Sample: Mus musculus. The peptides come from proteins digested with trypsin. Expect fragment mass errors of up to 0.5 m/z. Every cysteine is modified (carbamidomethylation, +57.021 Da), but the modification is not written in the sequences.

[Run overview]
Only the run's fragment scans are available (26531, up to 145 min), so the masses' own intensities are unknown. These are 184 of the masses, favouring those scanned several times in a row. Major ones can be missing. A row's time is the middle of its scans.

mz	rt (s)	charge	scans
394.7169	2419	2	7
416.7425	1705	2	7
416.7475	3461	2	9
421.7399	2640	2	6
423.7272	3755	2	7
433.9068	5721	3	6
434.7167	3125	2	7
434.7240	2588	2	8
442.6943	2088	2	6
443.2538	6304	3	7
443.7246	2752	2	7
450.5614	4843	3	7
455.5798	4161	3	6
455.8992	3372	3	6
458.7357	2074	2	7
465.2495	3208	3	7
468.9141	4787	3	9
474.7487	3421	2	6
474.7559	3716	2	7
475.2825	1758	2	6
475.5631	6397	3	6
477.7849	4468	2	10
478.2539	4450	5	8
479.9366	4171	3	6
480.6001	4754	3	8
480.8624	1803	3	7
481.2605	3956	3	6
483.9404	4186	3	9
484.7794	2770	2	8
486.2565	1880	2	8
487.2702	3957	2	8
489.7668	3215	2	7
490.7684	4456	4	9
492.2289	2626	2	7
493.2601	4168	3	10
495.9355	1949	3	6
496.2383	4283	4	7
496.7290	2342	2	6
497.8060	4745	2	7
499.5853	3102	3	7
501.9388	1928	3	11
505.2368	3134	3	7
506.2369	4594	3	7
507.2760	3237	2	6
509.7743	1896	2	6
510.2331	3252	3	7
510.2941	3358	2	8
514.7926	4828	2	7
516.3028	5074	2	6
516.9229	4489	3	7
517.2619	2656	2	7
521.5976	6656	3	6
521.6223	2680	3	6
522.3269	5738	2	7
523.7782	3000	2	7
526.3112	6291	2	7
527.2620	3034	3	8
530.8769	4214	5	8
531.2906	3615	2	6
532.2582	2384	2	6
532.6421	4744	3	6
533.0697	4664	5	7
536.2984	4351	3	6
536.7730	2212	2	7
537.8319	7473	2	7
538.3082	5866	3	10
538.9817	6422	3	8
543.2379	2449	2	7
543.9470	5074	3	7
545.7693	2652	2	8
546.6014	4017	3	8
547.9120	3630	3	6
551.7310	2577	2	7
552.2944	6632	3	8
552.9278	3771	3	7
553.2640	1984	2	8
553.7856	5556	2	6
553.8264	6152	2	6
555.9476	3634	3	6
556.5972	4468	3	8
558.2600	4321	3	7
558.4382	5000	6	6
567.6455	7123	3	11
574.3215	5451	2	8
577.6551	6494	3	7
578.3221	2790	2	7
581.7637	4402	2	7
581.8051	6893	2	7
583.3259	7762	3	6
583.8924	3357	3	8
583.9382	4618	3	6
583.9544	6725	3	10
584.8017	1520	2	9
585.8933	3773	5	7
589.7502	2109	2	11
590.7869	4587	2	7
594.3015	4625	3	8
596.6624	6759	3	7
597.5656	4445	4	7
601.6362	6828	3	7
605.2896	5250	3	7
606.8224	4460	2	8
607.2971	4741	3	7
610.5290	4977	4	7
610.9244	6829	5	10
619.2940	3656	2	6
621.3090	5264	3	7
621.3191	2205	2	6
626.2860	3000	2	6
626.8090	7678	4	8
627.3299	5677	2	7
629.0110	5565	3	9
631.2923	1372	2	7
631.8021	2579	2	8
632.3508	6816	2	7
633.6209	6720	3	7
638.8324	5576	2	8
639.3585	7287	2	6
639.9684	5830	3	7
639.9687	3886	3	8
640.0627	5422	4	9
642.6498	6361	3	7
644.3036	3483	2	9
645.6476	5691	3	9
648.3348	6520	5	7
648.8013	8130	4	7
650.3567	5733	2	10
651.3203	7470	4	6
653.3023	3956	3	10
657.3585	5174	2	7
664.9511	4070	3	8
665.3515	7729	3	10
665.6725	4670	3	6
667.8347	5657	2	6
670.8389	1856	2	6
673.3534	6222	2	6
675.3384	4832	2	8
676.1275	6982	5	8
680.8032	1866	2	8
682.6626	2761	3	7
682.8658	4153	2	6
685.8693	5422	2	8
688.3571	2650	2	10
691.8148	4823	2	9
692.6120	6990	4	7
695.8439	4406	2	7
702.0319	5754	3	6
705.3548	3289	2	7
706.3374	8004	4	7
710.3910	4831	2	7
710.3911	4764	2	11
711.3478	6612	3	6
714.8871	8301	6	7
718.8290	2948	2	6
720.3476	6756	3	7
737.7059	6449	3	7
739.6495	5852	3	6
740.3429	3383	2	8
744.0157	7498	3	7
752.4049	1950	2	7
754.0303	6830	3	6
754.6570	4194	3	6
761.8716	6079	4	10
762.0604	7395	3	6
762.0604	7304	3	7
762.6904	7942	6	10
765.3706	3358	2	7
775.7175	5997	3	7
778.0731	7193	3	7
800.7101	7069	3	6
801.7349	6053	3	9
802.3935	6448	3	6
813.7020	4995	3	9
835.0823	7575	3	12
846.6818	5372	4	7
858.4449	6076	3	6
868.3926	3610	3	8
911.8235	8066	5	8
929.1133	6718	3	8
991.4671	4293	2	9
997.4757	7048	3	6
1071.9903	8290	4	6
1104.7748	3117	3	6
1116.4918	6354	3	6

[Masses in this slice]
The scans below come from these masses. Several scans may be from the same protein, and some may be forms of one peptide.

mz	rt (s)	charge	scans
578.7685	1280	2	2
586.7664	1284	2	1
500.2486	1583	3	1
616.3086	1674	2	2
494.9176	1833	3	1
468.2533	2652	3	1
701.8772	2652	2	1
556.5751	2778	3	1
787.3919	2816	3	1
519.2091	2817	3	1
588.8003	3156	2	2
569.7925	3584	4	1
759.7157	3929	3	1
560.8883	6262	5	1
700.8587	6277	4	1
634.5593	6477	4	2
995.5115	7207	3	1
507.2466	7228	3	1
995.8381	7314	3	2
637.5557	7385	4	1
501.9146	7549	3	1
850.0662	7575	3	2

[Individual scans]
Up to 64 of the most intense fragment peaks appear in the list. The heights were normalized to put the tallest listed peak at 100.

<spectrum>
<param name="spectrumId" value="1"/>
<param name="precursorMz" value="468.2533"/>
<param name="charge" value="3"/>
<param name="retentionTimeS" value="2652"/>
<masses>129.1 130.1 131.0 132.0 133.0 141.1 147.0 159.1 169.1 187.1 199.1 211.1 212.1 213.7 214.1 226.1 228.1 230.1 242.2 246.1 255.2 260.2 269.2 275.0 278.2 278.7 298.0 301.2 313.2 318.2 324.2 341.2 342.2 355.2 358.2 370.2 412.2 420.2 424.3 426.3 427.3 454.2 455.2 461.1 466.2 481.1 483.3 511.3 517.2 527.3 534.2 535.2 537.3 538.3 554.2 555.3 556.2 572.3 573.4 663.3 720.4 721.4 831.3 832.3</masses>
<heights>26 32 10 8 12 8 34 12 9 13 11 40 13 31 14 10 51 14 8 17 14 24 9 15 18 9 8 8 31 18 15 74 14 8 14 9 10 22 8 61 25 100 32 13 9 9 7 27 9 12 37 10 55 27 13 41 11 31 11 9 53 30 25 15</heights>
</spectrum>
Annotated peaks: 147.0 = y1; 260.2 = y2; 420.2 = y3; 534.2 = y4; 663.3 = y5; 720.4 = y6; 228.1 = b2; 341.2 = b3; 454.2 = b4; 555.3 = b5; 278.2 = b5²⁺; 572.3 = b10²⁺; 129.1 = y1-H2O; 242.2 = y2-H2O; 517.2 = y4-NH3; 831.3 = y7-NH3; 324.2 = b3-NH3; 537.3 = b5-H2O; 483.3 = b9-H2O²⁺; 313.2 = a3; 211.1 = b2-NH3 or y3²⁺; 426.3 = b8-H2O²⁺ or a4; 455.2 = b4 iso1; 535.2 = y4 iso1; 556.2 = b5 iso1; 721.4 = y6 iso1; 832.3 = y7-NH3 iso1
Candidate sequences:
* ARLITQGENCIK: high, 99%

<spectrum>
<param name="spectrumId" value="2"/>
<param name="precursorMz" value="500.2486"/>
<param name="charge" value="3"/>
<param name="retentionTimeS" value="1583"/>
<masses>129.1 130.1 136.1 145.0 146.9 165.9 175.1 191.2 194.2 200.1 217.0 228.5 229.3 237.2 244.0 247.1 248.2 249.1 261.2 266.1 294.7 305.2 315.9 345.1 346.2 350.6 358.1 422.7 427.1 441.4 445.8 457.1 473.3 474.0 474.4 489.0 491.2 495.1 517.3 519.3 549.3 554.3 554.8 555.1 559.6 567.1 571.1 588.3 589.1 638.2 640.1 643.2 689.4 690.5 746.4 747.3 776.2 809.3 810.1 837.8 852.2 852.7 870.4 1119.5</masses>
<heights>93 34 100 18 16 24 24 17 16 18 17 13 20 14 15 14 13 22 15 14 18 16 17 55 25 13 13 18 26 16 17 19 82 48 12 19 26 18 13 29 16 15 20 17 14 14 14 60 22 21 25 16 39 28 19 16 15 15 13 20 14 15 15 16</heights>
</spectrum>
Annotated peaks: 175.1 = y1; 473.3 = y4; 237.2 = y4²⁺; 588.3 = y5; 294.7 = y5²⁺; 689.4 = y6; 554.8 = y10²⁺; 345.1 = y3 or y6²⁺; 491.2 = a5 or y8²⁺; 519.3 = y9²⁺ or b5; 136.1 = imm. Y
Candidate sequences:
* M(ox)DKAGQYTDKGLR: high, 99%

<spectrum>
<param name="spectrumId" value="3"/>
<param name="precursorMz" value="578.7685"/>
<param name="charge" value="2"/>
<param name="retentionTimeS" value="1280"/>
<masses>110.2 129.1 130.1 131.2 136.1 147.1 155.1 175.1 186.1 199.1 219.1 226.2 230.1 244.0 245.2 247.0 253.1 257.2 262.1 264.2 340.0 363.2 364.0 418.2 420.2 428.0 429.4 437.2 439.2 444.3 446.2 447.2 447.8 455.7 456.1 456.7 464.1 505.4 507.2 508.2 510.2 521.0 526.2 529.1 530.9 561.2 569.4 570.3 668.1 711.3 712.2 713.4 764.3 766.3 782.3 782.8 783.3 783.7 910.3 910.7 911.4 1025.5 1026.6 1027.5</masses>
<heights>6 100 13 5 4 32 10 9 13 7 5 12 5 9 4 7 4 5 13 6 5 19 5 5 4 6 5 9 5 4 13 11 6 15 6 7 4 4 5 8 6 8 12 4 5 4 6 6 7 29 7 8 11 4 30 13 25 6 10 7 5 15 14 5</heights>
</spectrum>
Annotated peaks: 147.1 = y1; 262.1 = y2; 363.2 = y3; 526.2 = y4; 711.3 = y6; 782.3 = y7; 455.7 = y8²⁺; 1025.5 = y9; 247.0 = b2; 446.2 = b4; 129.1 = y1-H2O; 244.0 = y2-H2O; 508.2 = y4-H2O; 764.3 = y7-H2O; 219.1 = a2; 418.2 = a4; 766.3 = a7; 136.1 = imm. Y; 712.2 = y6 iso1
Candidate sequences:
* MDKAGQYTDK: high, 99%

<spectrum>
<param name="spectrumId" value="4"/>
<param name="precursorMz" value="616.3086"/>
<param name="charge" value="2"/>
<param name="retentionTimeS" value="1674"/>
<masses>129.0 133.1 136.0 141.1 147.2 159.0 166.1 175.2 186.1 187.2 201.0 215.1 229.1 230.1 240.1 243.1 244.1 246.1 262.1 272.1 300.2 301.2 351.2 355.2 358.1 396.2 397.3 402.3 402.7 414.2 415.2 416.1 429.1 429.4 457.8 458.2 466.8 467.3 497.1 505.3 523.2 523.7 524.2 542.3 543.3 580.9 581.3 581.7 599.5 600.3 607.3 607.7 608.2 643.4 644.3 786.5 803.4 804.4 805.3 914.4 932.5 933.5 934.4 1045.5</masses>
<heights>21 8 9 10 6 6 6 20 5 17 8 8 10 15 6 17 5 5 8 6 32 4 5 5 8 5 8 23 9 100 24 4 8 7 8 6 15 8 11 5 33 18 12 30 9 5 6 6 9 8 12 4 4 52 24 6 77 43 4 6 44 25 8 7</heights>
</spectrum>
Annotated peaks: 175.2 = y1; 246.1 = y2; 414.2 = y4; 542.3 = y5; 643.4 = y6; 803.4 = y7; 402.3 = y7²⁺; 932.5 = y8; 466.8 = y8²⁺; 1045.5 = y9; 523.2 = y9²⁺; 580.9 = y10²⁺; 187.2 = b2; 300.2 = b3; 429.1 = b4; 229.1 = y2-NH3; 396.2 = y4-H2O; 397.3 = y4-NH3; 914.4 = y8-H2O; 457.8 = y8-H2O²⁺; 159.0 = a2; 272.1 = a3; 607.3 = prec-H2O²⁺; 415.2 = y4 iso1; 543.3 = y5 iso1; 644.3 = y6 iso1; 804.4 = y7 iso1; 933.5 = y8 iso1
Candidate sequences:
* ADLECTKPAAR: high, 99%

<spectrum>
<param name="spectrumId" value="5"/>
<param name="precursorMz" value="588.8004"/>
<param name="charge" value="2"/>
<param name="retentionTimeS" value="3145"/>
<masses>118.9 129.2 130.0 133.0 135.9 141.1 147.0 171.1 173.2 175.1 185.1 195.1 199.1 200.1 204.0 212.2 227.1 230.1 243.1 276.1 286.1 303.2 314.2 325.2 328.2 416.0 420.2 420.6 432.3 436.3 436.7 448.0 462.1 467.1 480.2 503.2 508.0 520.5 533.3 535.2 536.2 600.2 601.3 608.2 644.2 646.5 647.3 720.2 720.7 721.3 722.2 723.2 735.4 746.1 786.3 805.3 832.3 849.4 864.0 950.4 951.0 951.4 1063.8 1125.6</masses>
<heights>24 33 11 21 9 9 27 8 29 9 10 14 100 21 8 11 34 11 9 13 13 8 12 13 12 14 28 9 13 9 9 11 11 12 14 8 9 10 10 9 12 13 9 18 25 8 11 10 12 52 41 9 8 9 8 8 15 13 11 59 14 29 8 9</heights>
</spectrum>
Annotated peaks: 147.0 = y1; 420.2 = y3; 535.2 = y4; 721.3 = y6; 849.4 = y7; 950.4 = y8; 227.1 = b2; 328.2 = b3; 129.2 = y1-H2O; 243.1 = y2-NH3; 647.3 = y5-NH3; 832.3 = y7-NH3; 199.1 = a2
Candidate sequences:
* LITQGEN(deam)CIK: high, 98%

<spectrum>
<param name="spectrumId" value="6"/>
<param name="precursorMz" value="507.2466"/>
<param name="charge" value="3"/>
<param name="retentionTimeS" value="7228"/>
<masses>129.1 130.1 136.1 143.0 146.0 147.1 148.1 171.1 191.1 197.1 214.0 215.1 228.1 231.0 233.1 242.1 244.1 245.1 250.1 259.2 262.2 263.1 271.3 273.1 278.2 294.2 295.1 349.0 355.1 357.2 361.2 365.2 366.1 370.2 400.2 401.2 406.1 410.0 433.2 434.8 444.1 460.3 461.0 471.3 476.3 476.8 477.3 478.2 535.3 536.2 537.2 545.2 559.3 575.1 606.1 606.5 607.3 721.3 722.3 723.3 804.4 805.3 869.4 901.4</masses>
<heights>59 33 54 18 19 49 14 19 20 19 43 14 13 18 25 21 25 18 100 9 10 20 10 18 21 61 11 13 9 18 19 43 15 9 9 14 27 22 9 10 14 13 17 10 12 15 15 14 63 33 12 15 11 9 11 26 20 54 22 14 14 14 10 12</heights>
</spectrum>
Annotated peaks: 147.1 = y1; 294.2 = y2; 365.2 = y3; 535.3 = y5; 606.5 = y6; 721.3 = y7; 361.2 = y7²⁺; 434.8 = y8²⁺; 278.2 = b2; 406.1 = b4; 400.2 = b7²⁺; 129.1 = y1-H2O; 460.3 = y4-H2O; 250.1 = a2; 136.1 = imm. Y; 366.1 = y3 iso1; 722.3 = y7 iso1
Candidate sequences:
* NYAGVFM(ox)DAGLAFK: high, 99%

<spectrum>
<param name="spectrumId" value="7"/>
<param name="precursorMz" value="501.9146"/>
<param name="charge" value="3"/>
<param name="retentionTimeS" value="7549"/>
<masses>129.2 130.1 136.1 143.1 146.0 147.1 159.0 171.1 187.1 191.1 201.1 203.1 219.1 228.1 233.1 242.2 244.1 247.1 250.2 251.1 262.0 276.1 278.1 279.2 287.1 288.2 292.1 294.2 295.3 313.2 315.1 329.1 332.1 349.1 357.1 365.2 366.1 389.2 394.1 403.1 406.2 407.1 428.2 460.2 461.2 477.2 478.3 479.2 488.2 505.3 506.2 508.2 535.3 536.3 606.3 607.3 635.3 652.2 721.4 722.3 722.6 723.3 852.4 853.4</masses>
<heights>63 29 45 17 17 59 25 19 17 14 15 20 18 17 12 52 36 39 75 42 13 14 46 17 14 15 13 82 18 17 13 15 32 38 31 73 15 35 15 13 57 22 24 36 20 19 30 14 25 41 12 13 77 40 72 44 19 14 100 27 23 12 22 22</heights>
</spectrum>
Compared with scan 6, the neutral mass is about 16.00 Da lighter. Recurring here: scan 6's b2, b4, y1, y2, y3, y5, y6 and y7.
Annotated peaks: 147.1 = y1; 294.2 = y2; 365.2 = y3; 478.3 = y4; 535.3 = y5; 606.3 = y6; 721.4 = y7; 852.4 = y8; 278.1 = b2; 349.1 = b3; 406.2 = b4; 505.3 = b5; 652.2 = b6; 129.2 = y1-H2O; 276.1 = y2-H2O; 332.1 = b3-NH3; 389.2 = b4-NH3; 488.2 = b5-NH3; 635.3 = b6-NH3; 250.2 = a2; 136.1 = imm. Y; 366.1 = y3 iso1; 407.1 = b4 iso1; 506.2 = b5 iso1; 722.3 = y7 iso1
Candidate sequences:
* NYAGVFMDAGLAFK: high, 99%

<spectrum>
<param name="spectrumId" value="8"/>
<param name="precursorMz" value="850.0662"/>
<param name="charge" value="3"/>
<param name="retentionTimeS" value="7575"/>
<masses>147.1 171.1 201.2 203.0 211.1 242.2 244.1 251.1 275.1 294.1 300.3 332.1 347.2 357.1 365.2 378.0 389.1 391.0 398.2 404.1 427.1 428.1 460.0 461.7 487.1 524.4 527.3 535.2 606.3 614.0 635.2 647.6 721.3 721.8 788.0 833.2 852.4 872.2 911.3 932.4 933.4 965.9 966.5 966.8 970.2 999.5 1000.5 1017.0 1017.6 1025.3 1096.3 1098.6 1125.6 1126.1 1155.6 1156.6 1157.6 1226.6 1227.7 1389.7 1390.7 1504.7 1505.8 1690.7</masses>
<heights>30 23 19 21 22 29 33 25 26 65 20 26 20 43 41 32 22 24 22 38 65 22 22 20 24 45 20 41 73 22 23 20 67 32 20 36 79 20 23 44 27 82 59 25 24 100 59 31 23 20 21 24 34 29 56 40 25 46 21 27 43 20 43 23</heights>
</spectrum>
Relative to scan 7, the neutral mass is about 1044.45 Da heavier. Shared peaks include that scan's y1, y2, y3, y5, y6, y7 and y8.
Annotated peaks: 147.1 = y1; 294.1 = y2; 365.2 = y3; 535.2 = y5; 606.3 = y6; 721.3 = y7; 852.4 = y8; 999.5 = y9; 1098.6 = y10; 1155.6 = y11; 1226.6 = y12; 614.0 = y12²⁺; 1389.7 = y13; 1504.7 = y14; 965.9 = y19²⁺; 1096.3 = y21²⁺; 788.0 = y23³⁺; 300.3 = b3; 357.1 = b4; 347.2 = y3-H2O; 1000.5 = y9 iso1; 1156.6 = y11 iso1; 1227.7 = y12 iso1
Candidate sequences:
* ADIGCTPGSGKN(deam)YAGVFMDAGLAFK: fairly high, 85%

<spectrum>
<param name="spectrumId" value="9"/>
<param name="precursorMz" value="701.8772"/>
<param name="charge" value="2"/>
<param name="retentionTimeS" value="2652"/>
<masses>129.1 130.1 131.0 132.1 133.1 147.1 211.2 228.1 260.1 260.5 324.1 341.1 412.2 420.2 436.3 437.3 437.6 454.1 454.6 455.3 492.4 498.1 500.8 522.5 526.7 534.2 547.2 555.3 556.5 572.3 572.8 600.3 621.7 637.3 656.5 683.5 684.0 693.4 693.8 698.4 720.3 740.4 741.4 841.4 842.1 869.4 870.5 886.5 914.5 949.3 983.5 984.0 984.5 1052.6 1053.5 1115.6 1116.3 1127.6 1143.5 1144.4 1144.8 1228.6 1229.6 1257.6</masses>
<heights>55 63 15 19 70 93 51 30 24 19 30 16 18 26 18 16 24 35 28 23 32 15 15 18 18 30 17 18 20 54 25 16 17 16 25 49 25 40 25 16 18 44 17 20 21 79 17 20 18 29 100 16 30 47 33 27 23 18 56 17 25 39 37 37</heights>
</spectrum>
The same neutral mass as scan 1, at another charge and at about the same time. Shared peaks include that scan's b4, b5, b10²⁺, y1, y2, y3, y4 and y6.
Annotated peaks: 147.1 = y1; 260.1 = y2; 420.2 = y3; 534.2 = y4; 720.3 = y6; 949.3 = y8; 228.1 = b2; 341.1 = b3; 454.1 = b4; 555.3 = b5; 683.5 = b6; 740.4 = b7; 869.4 = b8; 983.5 = b9; 492.4 = b9²⁺; 1143.5 = b10; 572.3 = b10²⁺; 129.1 = y1-H2O; 130.1 = y1-NH3; 324.1 = b3-NH3; 436.3 = b4-H2O; 841.4 = a8; 741.4 = b7 iso1; 870.5 = b8 iso1; 1144.4 = b10 iso1
Candidate sequences:
* ARLITQGENCIK: high, 99%

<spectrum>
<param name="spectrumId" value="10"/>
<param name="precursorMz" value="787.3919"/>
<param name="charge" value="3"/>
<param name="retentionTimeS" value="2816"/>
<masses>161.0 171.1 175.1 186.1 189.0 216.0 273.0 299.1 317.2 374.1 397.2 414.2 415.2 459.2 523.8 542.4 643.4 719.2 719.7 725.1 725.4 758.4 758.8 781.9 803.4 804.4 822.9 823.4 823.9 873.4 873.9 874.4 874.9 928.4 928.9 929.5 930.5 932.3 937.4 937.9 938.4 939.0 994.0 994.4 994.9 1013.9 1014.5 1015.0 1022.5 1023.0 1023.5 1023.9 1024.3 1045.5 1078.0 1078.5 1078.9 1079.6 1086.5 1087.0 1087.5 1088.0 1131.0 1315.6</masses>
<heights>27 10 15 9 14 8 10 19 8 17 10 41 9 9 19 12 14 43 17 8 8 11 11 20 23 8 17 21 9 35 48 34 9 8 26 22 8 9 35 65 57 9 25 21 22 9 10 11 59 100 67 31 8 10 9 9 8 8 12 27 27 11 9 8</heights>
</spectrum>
Compared with scan 4, the neutral mass is about 1128.55 Da heavier. The peaks in common include scan 4's y1, y4, y5, y6, y7, y8 and y9. Shifted by that mass, divided by the ion's charge: scan 4's b2 to 1315.6 (b12 here), y9²⁺ to 1087.0 (y19²⁺ here).
Annotated peaks: 175.1 = y1; 414.2 = y4; 542.4 = y5; 643.4 = y6; 803.4 = y7; 932.3 = y8; 1045.5 = y9; 758.8 = y13²⁺; 823.4 = y14²⁺; 873.9 = y15²⁺; 937.9 = y16²⁺; 994.0 = y17²⁺; 1087.0 = y19²⁺; 725.1 = y19³⁺; 189.0 = b2; 374.1 = b4; 1315.6 = b12; 397.2 = y4-NH3; 171.1 = b2-H2O; 161.0 = a2; 299.1 = b3-H2O or y3-H2O; 317.2 = y3 or b3; 1022.5 = y18²⁺ or b18²⁺; 415.2 = y4 iso1; 804.4 = y7 iso1
Candidate sequences:
* TSQGLQTEQRADLECTKPAAR: high, 99%

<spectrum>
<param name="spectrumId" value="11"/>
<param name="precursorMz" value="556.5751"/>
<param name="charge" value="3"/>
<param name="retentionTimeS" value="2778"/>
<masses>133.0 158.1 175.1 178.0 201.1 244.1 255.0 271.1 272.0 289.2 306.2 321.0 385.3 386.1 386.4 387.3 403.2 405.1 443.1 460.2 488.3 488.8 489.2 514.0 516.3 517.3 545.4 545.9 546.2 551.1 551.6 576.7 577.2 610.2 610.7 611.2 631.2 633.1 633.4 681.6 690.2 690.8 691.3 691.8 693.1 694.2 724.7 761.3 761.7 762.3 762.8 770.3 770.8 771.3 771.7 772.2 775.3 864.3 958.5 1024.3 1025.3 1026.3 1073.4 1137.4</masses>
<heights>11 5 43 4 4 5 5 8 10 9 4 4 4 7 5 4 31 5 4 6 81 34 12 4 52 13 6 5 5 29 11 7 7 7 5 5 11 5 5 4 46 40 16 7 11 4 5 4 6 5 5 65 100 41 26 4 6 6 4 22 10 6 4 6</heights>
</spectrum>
Annotated peaks: 175.1 = y1; 306.2 = y2; 403.2 = y3; 516.3 = y4; 631.2 = y5; 488.3 = y8²⁺; 545.9 = y9²⁺; 690.2 = y11²⁺; 770.8 = y12²⁺; 289.2 = b2; 693.1 = b5; 576.7 = b9²⁺; 633.4 = b10²⁺; 158.1 = y1-NH3; 958.5 = y8-NH3; 761.3 = y12-H2O²⁺; 271.1 = b2-H2O; 272.0 = b2-NH3; 517.3 = y4 iso1; 694.2 = b5 iso1
Candidate sequences:
* KCCEDGMRDIPMR: high, 99%

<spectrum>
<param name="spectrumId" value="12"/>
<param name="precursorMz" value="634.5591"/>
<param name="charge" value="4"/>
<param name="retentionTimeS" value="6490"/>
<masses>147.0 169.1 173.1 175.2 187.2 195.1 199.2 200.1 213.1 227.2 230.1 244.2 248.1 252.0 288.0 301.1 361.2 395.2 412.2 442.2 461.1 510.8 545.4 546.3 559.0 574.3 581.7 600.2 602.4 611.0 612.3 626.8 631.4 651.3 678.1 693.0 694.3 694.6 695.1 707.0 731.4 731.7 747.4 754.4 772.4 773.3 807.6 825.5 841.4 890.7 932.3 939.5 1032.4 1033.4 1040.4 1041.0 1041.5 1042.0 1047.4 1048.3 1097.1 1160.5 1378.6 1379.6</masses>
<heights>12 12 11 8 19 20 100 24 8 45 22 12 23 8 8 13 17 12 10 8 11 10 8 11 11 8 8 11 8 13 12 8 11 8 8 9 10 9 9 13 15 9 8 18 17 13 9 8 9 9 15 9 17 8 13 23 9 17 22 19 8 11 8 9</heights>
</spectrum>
Annotated peaks: 147.0 = y1; 248.1 = y2; 361.2 = y3; 612.3 = y5; 772.4 = y6; 932.3 = y7; 1047.4 = y8; 1160.5 = y9; 1378.6 = y11; 890.7 = y14²⁺; 1041.0 = y17²⁺; 227.2 = b2; 230.1 = y2-H2O; 199.2 = a2
Candidate sequences:
* LITQGENCIKAFIDCCNHITK: high, 99%

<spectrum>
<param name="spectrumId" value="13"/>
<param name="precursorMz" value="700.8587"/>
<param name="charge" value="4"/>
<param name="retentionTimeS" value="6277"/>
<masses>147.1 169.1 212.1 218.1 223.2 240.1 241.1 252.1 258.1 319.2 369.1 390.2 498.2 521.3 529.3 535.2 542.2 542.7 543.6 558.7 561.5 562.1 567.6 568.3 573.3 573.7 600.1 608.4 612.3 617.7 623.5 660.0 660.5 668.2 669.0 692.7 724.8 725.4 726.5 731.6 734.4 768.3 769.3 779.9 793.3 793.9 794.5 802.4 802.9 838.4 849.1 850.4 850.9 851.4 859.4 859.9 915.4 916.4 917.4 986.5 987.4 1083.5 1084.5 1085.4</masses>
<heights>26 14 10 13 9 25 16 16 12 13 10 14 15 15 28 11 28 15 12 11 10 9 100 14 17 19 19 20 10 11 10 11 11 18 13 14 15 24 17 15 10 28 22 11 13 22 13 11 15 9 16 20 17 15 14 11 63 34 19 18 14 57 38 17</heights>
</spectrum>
Annotated peaks: 147.1 = y1; 218.1 = y2; 319.2 = y3; 390.2 = y4; 521.3 = y5; 608.4 = y6; 768.3 = y7; 915.4 = y8; 986.5 = y9; 1083.5 = y10; 542.2 = y10²⁺; 258.1 = b2; 802.4 = b13²⁺; 859.9 = b14²⁺; 240.1 = b2-H2O; 369.1 = b3-H2O; 498.2 = b4-H2O; 612.3 = b5-NH3; 838.4 = b7-H2O; 916.4 = y8 iso1; 987.4 = y9 iso1; 1084.5 = y10 iso1
Candidate sequences:
* EQEELKVRVELLHNPAFCSMATAK: high, 99%

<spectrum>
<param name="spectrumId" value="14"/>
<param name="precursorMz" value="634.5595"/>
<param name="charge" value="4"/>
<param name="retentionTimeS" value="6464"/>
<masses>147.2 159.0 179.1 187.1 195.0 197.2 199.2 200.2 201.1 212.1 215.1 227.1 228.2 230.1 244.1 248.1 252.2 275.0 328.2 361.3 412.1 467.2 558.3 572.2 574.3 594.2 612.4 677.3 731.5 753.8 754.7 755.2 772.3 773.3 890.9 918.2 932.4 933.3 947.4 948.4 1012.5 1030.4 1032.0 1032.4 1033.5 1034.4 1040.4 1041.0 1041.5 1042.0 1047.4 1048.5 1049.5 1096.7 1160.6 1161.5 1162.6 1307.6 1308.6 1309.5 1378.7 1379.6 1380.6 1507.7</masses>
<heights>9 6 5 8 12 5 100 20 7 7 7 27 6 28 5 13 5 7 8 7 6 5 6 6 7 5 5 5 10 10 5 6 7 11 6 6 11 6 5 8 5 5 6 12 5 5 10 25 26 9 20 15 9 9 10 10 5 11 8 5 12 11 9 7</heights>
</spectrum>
Same precursor as scan 12 and at about the same time. Recurring here: that scan's y3, y5, y6, y7, y8, y9, y11 and y14²⁺.
Annotated peaks: 147.2 = y1; 248.1 = y2; 361.3 = y3; 612.4 = y5; 772.3 = y6; 932.4 = y7; 1047.4 = y8; 1160.6 = y9; 1307.6 = y10; 1378.7 = y11; 753.8 = y12²⁺; 890.9 = y14²⁺; 947.4 = y15²⁺; 1040.4 = y17²⁺; 227.1 = b2; 328.2 = b3; 230.1 = y2-H2O; 1030.4 = y8-NH3; 199.2 = a2; 933.3 = y7 iso1; 1048.5 = y8 iso1; 1308.6 = y10 iso1; 1379.6 = y11 iso1
Candidate sequences:
* LITQGENCIKAFIDCCNHITK: high, 99%

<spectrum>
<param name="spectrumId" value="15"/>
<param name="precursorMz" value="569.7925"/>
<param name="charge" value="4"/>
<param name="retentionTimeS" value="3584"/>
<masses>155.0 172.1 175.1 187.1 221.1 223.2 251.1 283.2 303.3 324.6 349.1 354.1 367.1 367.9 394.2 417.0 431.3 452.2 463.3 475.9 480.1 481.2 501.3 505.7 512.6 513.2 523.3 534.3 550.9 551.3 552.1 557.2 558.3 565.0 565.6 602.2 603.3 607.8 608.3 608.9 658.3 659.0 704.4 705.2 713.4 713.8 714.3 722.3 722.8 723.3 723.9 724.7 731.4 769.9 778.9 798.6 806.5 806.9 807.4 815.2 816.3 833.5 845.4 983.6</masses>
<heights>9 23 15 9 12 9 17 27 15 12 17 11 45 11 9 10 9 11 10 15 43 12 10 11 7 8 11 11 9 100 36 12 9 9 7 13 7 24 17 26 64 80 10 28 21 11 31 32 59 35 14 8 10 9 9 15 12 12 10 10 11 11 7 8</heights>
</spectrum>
Annotated peaks: 175.1 = y1; 303.3 = y3; 431.3 = y4; 602.2 = y6; 731.4 = y7; 557.2 = y10²⁺; 607.8 = y11²⁺; 658.3 = y12²⁺; 722.8 = y13²⁺; 815.2 = y15²⁺; 367.1 = b3; 480.1 = b4; 551.3 = b5; 324.6 = b6²⁺; 705.2 = b7; 833.5 = b8; 349.1 = b3-H2O; 534.3 = b5-NH3; 816.3 = b8-NH3; 713.4 = y7-H2O or y13-H2O²⁺; 565.6 = prec-H2O⁴⁺; 481.2 = b4 iso1; 552.1 = b5 iso1
Candidate sequences:
* DNHLAPGQQTTLRIEGNQGAR: high, 99%

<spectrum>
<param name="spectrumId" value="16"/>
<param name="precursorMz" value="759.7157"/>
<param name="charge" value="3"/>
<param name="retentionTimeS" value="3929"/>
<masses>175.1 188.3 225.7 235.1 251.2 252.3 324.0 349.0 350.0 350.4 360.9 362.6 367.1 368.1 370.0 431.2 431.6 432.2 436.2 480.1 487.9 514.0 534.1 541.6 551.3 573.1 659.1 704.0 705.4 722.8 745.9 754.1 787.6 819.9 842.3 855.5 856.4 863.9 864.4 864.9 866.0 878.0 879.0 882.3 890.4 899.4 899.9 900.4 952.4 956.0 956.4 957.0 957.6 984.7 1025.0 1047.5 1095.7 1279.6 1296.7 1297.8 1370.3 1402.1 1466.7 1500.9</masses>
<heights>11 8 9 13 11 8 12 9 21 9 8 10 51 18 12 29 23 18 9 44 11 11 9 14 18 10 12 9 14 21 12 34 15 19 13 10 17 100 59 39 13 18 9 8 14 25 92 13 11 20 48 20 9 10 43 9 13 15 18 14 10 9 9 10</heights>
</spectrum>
Compared with scan 15, the neutral mass is about 0.98 Da heavier. The peaks in common include scan 15's b3, b4, b5, b7, y1, y4 and y13²⁺.
Annotated peaks: 175.1 = y1; 431.2 = y4; 722.8 = y13²⁺; 863.9 = y16²⁺; 899.9 = y17²⁺; 956.4 = y18²⁺; 1025.0 = y19²⁺; 367.1 = b3; 480.1 = b4; 551.3 = b5; 705.4 = b7; 890.4 = y17-H2O²⁺; 349.0 = b3-H2O; 534.1 = b5-NH3; 659.1 = y12²⁺ or b18³⁺; 754.1 = prec-H2O³⁺; 368.1 = b3 iso1
Candidate sequences:
* DNHLAPGQQTTLRIEGN(deam)QGAR: medium, 75%
* DNHLAPGQQTTLRIEGNQ(deam)GAR: very low, 10%
These differ only in where the modification sits.

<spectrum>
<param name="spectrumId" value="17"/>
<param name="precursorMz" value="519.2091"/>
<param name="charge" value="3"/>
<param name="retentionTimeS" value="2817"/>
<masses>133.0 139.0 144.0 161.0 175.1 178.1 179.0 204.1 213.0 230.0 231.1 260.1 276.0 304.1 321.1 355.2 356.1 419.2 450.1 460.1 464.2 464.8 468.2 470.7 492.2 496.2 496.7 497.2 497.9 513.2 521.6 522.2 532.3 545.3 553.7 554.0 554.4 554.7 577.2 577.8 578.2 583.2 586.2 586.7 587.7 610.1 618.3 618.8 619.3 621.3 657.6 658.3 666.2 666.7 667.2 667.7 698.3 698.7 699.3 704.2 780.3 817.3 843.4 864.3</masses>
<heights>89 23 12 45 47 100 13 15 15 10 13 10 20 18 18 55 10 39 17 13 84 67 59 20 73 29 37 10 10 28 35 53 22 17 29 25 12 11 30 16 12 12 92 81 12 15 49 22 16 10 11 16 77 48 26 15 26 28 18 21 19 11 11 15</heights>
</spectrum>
Annotated peaks: 175.1 = y1; 419.2 = y3; 532.3 = y4; 468.2 = y7²⁺; 496.7 = y8²⁺; 553.7 = y9²⁺; 698.3 = y11²⁺; 321.1 = b2; 450.1 = b3; 133.0 = a1
Candidate sequences:
* CCEDGMRDIPM(ox)R: fairly high, 90%
* CCEDGM(ox)RDIPMR: very low, 5%
These differ only in where the modification sits.

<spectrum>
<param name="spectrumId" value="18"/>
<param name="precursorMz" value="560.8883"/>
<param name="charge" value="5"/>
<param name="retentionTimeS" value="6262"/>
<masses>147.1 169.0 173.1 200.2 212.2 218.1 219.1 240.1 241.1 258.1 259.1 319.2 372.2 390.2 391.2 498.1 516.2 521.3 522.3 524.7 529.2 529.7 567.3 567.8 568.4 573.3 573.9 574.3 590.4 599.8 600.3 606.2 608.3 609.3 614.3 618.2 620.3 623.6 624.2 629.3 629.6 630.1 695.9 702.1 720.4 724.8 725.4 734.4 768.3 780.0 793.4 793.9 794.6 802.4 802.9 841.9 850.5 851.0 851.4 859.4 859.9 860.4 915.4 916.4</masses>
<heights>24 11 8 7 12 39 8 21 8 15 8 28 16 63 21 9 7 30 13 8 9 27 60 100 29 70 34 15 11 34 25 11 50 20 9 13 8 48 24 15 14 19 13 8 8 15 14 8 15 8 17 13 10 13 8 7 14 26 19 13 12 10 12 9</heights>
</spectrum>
Same neutral mass as scan 13, at another charge and at about the same time. The peaks in common include that scan's y1, y2, y3, y4, y5, y6, y7 and y8.
Annotated peaks: 147.1 = y1; 218.1 = y2; 319.2 = y3; 390.2 = y4; 521.3 = y5; 608.3 = y6; 768.3 = y7; 915.4 = y8; 258.1 = b2; 516.2 = b4; 629.3 = b5; 734.4 = b12²⁺; 802.4 = b13²⁺; 859.4 = b14²⁺; 573.3 = b14³⁺; 200.2 = y2-H2O; 372.2 = y4-H2O; 240.1 = b2-H2O; 793.4 = b13-H2O²⁺; 850.5 = b14-H2O²⁺; 391.2 = y4 iso1; 522.3 = y5 iso1; 609.3 = y6 iso1; 916.4 = y8 iso1
Candidate sequences:
* EQEELKVRVELLHNPAFCSMATAK: high, 99%

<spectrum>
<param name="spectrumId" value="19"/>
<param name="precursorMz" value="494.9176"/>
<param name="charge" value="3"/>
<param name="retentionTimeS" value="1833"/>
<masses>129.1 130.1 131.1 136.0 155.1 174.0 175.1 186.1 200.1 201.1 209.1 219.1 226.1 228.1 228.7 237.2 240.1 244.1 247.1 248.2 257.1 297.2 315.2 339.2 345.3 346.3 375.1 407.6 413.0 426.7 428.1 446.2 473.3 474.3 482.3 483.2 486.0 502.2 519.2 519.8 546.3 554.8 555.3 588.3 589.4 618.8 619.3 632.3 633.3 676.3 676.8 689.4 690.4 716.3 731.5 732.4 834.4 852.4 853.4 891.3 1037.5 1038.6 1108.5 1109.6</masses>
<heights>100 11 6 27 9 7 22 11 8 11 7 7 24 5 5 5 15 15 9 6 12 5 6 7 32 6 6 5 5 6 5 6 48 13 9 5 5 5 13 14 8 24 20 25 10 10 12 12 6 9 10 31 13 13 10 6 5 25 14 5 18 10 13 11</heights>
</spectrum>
Relative to scan 2, the neutral mass is about 15.99 Da lighter. Recurring here: that scan's y1, y4, y4²⁺, y5, y6 and y10²⁺.
Annotated peaks: 175.1 = y1; 473.3 = y4; 237.2 = y4²⁺; 588.3 = y5; 689.4 = y6; 852.4 = y7; 426.7 = y7²⁺; 1037.5 = y9; 519.2 = y9²⁺; 1108.5 = y10; 554.8 = y10²⁺; 619.3 = y11²⁺; 676.8 = y12²⁺; 247.1 = b2; 375.1 = b3; 446.2 = b4; 834.4 = y7-H2O; 428.1 = b4-H2O; 219.1 = a2; 345.3 = y6²⁺ or y3; 136.0 = imm. Y; 474.3 = y4 iso1; 589.4 = y5 iso1; 690.4 = y6 iso1; 853.4 = y7 iso1; 1038.6 = y9 iso1; 1109.6 = y10 iso1
Candidate sequences:
* MDKAGQYTDKGLR: high, 99%

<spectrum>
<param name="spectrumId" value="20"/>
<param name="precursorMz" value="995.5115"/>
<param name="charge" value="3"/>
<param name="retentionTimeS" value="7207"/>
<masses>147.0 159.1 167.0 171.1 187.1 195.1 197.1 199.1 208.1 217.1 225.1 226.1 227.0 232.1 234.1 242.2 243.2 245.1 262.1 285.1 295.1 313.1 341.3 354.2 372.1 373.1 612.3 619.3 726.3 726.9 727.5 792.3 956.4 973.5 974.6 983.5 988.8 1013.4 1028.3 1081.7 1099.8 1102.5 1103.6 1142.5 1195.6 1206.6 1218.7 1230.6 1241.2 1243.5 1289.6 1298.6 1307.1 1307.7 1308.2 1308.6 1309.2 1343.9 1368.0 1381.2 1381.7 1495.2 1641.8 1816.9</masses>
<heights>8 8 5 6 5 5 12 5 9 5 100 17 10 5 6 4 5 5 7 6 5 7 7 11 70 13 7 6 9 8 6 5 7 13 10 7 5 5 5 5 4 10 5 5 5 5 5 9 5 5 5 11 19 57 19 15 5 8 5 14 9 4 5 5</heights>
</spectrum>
Annotated peaks: 147.0 = y1; 619.3 = y6; 973.5 = y9; 1102.5 = y10; 1230.6 = y11; 1307.7 = y22²⁺; 225.1 = b2; 372.1 = b3; 983.5 = b8; 1641.8 = b13; 956.4 = y9-NH3; 208.1 = b2-NH3; 354.2 = b3-H2O; 197.1 = a2; 1298.6 = y22-NH3²⁺ or y22-H2O²⁺; 159.1 = imm. W; 373.1 = b3 iso1; 974.6 = y9 iso1; 1103.6 = y10 iso1
Candidate sequences:
* SHFPQSWLWTIEELKEPEKNGISTK: fairly high, 90%

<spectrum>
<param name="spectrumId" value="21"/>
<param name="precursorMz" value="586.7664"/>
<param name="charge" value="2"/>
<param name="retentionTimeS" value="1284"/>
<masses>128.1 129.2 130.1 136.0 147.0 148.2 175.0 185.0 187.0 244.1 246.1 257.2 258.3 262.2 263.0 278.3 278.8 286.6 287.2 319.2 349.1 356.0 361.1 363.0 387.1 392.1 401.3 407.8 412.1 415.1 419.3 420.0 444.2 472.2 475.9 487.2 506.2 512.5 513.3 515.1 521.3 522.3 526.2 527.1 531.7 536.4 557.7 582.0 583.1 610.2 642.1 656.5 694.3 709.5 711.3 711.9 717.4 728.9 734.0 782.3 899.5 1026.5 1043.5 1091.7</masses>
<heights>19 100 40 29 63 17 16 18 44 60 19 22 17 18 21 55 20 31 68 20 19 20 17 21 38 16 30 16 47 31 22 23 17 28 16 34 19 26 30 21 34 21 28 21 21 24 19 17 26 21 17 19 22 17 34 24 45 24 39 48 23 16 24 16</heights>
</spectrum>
Against scan 3, the neutral mass is about 16.00 Da heavier. The peaks in common include that scan's y1, y2, y4, y6 and y7. Shifted by that mass: that scan's b2 to 263.0.
Annotated peaks: 147.0 = y1; 262.2 = y2; 526.2 = y4; 711.3 = y6; 782.3 = y7; 513.3 = y9²⁺; 263.0 = b2; 1026.5 = b9; 129.2 = y1-H2O; 694.3 = y6-NH3; 444.2 = b4-H2O; 363.0 = y3 or a3; 136.0 = imm. Y
Candidate sequences:
* M(ox)DKAGQYTDK: high, 99%

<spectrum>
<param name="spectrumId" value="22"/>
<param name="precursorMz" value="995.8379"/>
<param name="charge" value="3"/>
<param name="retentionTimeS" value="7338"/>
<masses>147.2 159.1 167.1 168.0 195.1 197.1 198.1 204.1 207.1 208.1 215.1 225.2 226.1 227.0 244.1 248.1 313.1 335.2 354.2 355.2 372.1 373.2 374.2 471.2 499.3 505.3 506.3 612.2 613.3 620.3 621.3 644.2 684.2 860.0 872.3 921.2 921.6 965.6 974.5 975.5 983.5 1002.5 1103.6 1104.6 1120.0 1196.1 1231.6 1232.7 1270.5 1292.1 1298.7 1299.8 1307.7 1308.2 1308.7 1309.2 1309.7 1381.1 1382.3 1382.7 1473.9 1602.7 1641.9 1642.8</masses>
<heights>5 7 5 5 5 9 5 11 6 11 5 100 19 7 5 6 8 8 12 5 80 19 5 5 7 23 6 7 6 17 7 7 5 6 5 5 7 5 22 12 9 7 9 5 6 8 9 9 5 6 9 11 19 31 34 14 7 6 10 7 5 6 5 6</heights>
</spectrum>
Compared with scan 20, this peptide measures about 0.98 Da heavier. Recurring here: that scan's b2, b3, b8, b13 and y1.
Annotated peaks: 147.2 = y1; 248.1 = y2; 335.2 = y3; 168.0 = y3²⁺; 505.3 = y5; 620.3 = y6; 974.5 = y9; 1103.6 = y10; 1231.6 = y11; 1473.9 = y13; 1602.7 = y14; 1002.5 = y17²⁺; 1308.2 = y22²⁺; 1381.1 = y23²⁺; 225.2 = b2; 372.1 = b3; 684.2 = b6; 983.5 = b8; 1270.5 = b10; 1641.9 = b13; 1120.0 = b18²⁺; 1298.7 = y22-H2O²⁺; 207.1 = b2-H2O; 208.1 = b2-NH3; 354.2 = b3-H2O; 197.1 = a2; 159.1 = imm. W; 373.2 = b3 iso1; 506.3 = y5 iso1; 621.3 = y6 iso1; 975.5 = y9 iso1; 1104.6 = y10 iso1; 1232.7 = y11 iso1; 1642.8 = b13 iso1
Candidate sequences:
* SHFPQSWLWTIEELKEPEKN(deam)GISTK: fairly high, 95%

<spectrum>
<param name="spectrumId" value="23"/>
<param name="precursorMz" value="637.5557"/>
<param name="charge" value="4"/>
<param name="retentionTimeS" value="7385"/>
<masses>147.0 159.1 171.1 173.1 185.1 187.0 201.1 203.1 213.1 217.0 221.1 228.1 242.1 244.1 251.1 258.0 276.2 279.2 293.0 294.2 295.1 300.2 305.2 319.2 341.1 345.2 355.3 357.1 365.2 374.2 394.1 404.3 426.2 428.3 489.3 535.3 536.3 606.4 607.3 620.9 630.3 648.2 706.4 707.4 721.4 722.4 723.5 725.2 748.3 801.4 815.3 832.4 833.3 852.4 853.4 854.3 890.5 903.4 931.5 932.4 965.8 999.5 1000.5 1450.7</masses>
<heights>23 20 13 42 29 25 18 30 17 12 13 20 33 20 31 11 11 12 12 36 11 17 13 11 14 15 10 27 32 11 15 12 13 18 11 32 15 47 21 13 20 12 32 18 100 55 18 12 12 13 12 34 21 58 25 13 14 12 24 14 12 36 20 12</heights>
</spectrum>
Compared with scan 8, the neutral mass is about 0.98 Da lighter. Recurring here: scan 8's y2, y3, y5, y6, y7, y8, y9 and y19²⁺.
Annotated peaks: 147.0 = y1; 294.2 = y2; 365.2 = y3; 535.3 = y5; 606.4 = y6; 721.4 = y7; 852.4 = y8; 999.5 = y9; 965.8 = y19²⁺; 187.0 = b2; 300.2 = b3; 357.1 = b4; 276.2 = y2-H2O; 159.1 = a2; 725.2 = b15²⁺ or y21-H2O³⁺; 536.3 = y5 iso1; 607.3 = y6 iso1; 722.4 = y7 iso1; 853.4 = y8 iso1; 1000.5 = y9 iso1
Candidate sequences:
* ADIGCTPGSGKNYAGVFMDAGLAFK: high, 99%

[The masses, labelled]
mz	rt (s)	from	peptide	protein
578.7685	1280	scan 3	MDKAGQYTDK	C3
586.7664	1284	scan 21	M(ox)DKAGQYTDK	C3
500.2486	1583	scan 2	M(ox)DKAGQYTDKGLR	C3
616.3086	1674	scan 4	ADLECTKPAAR	C3
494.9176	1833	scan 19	MDKAGQYTDKGLR	C3
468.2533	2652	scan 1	ARLITQGENCIK	C3
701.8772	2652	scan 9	ARLITQGENCIK	C3
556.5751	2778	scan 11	KCCEDGMRDIPMR	C3
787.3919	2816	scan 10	TSQGLQTEQRADLECTKPAAR	C3
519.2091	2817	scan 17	CCEDGMRDIPM(ox)R (site uncertain)	C3
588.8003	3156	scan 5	LITQGEN(deam)CIK	C3
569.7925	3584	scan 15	DNHLAPGQQTTLRIEGNQGAR	C3
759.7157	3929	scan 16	DNHLAPGQQTTLRIEGN(deam)QGAR (site uncertain)	C3
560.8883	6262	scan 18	EQEELKVRVELLHNPAFCSMATAK	C3
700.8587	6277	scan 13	EQEELKVRVELLHNPAFCSMATAK	C3
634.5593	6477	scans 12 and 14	LITQGENCIKAFIDCCNHITK	C3
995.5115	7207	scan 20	SHFPQSWLWTIEELKEPEKNGISTK	C3
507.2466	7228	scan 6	NYAGVFM(ox)DAGLAFK	C3
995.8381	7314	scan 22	SHFPQSWLWTIEELKEPEKN(deam)GISTK	C3
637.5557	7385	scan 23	ADIGCTPGSGKNYAGVFMDAGLAFK	C3
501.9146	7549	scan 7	NYAGVFMDAGLAFK	C3
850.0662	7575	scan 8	ADIGCTPGSGKN(deam)YAGVFMDAGLAFK	C3

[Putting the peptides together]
- Scans 1, 2, 3, 4, 5, 6, 7, 8, 9, 10, 11, 12, 13, 14, 15, 16, 17, 18, 19, 20, 21, 22 and 23: 14 peptides of Complement C3 (C3, P01027). These scans cover residues 571-591, 622-667, 679-704, 711-733, 765-789 and 856-879 of its 1663 residues.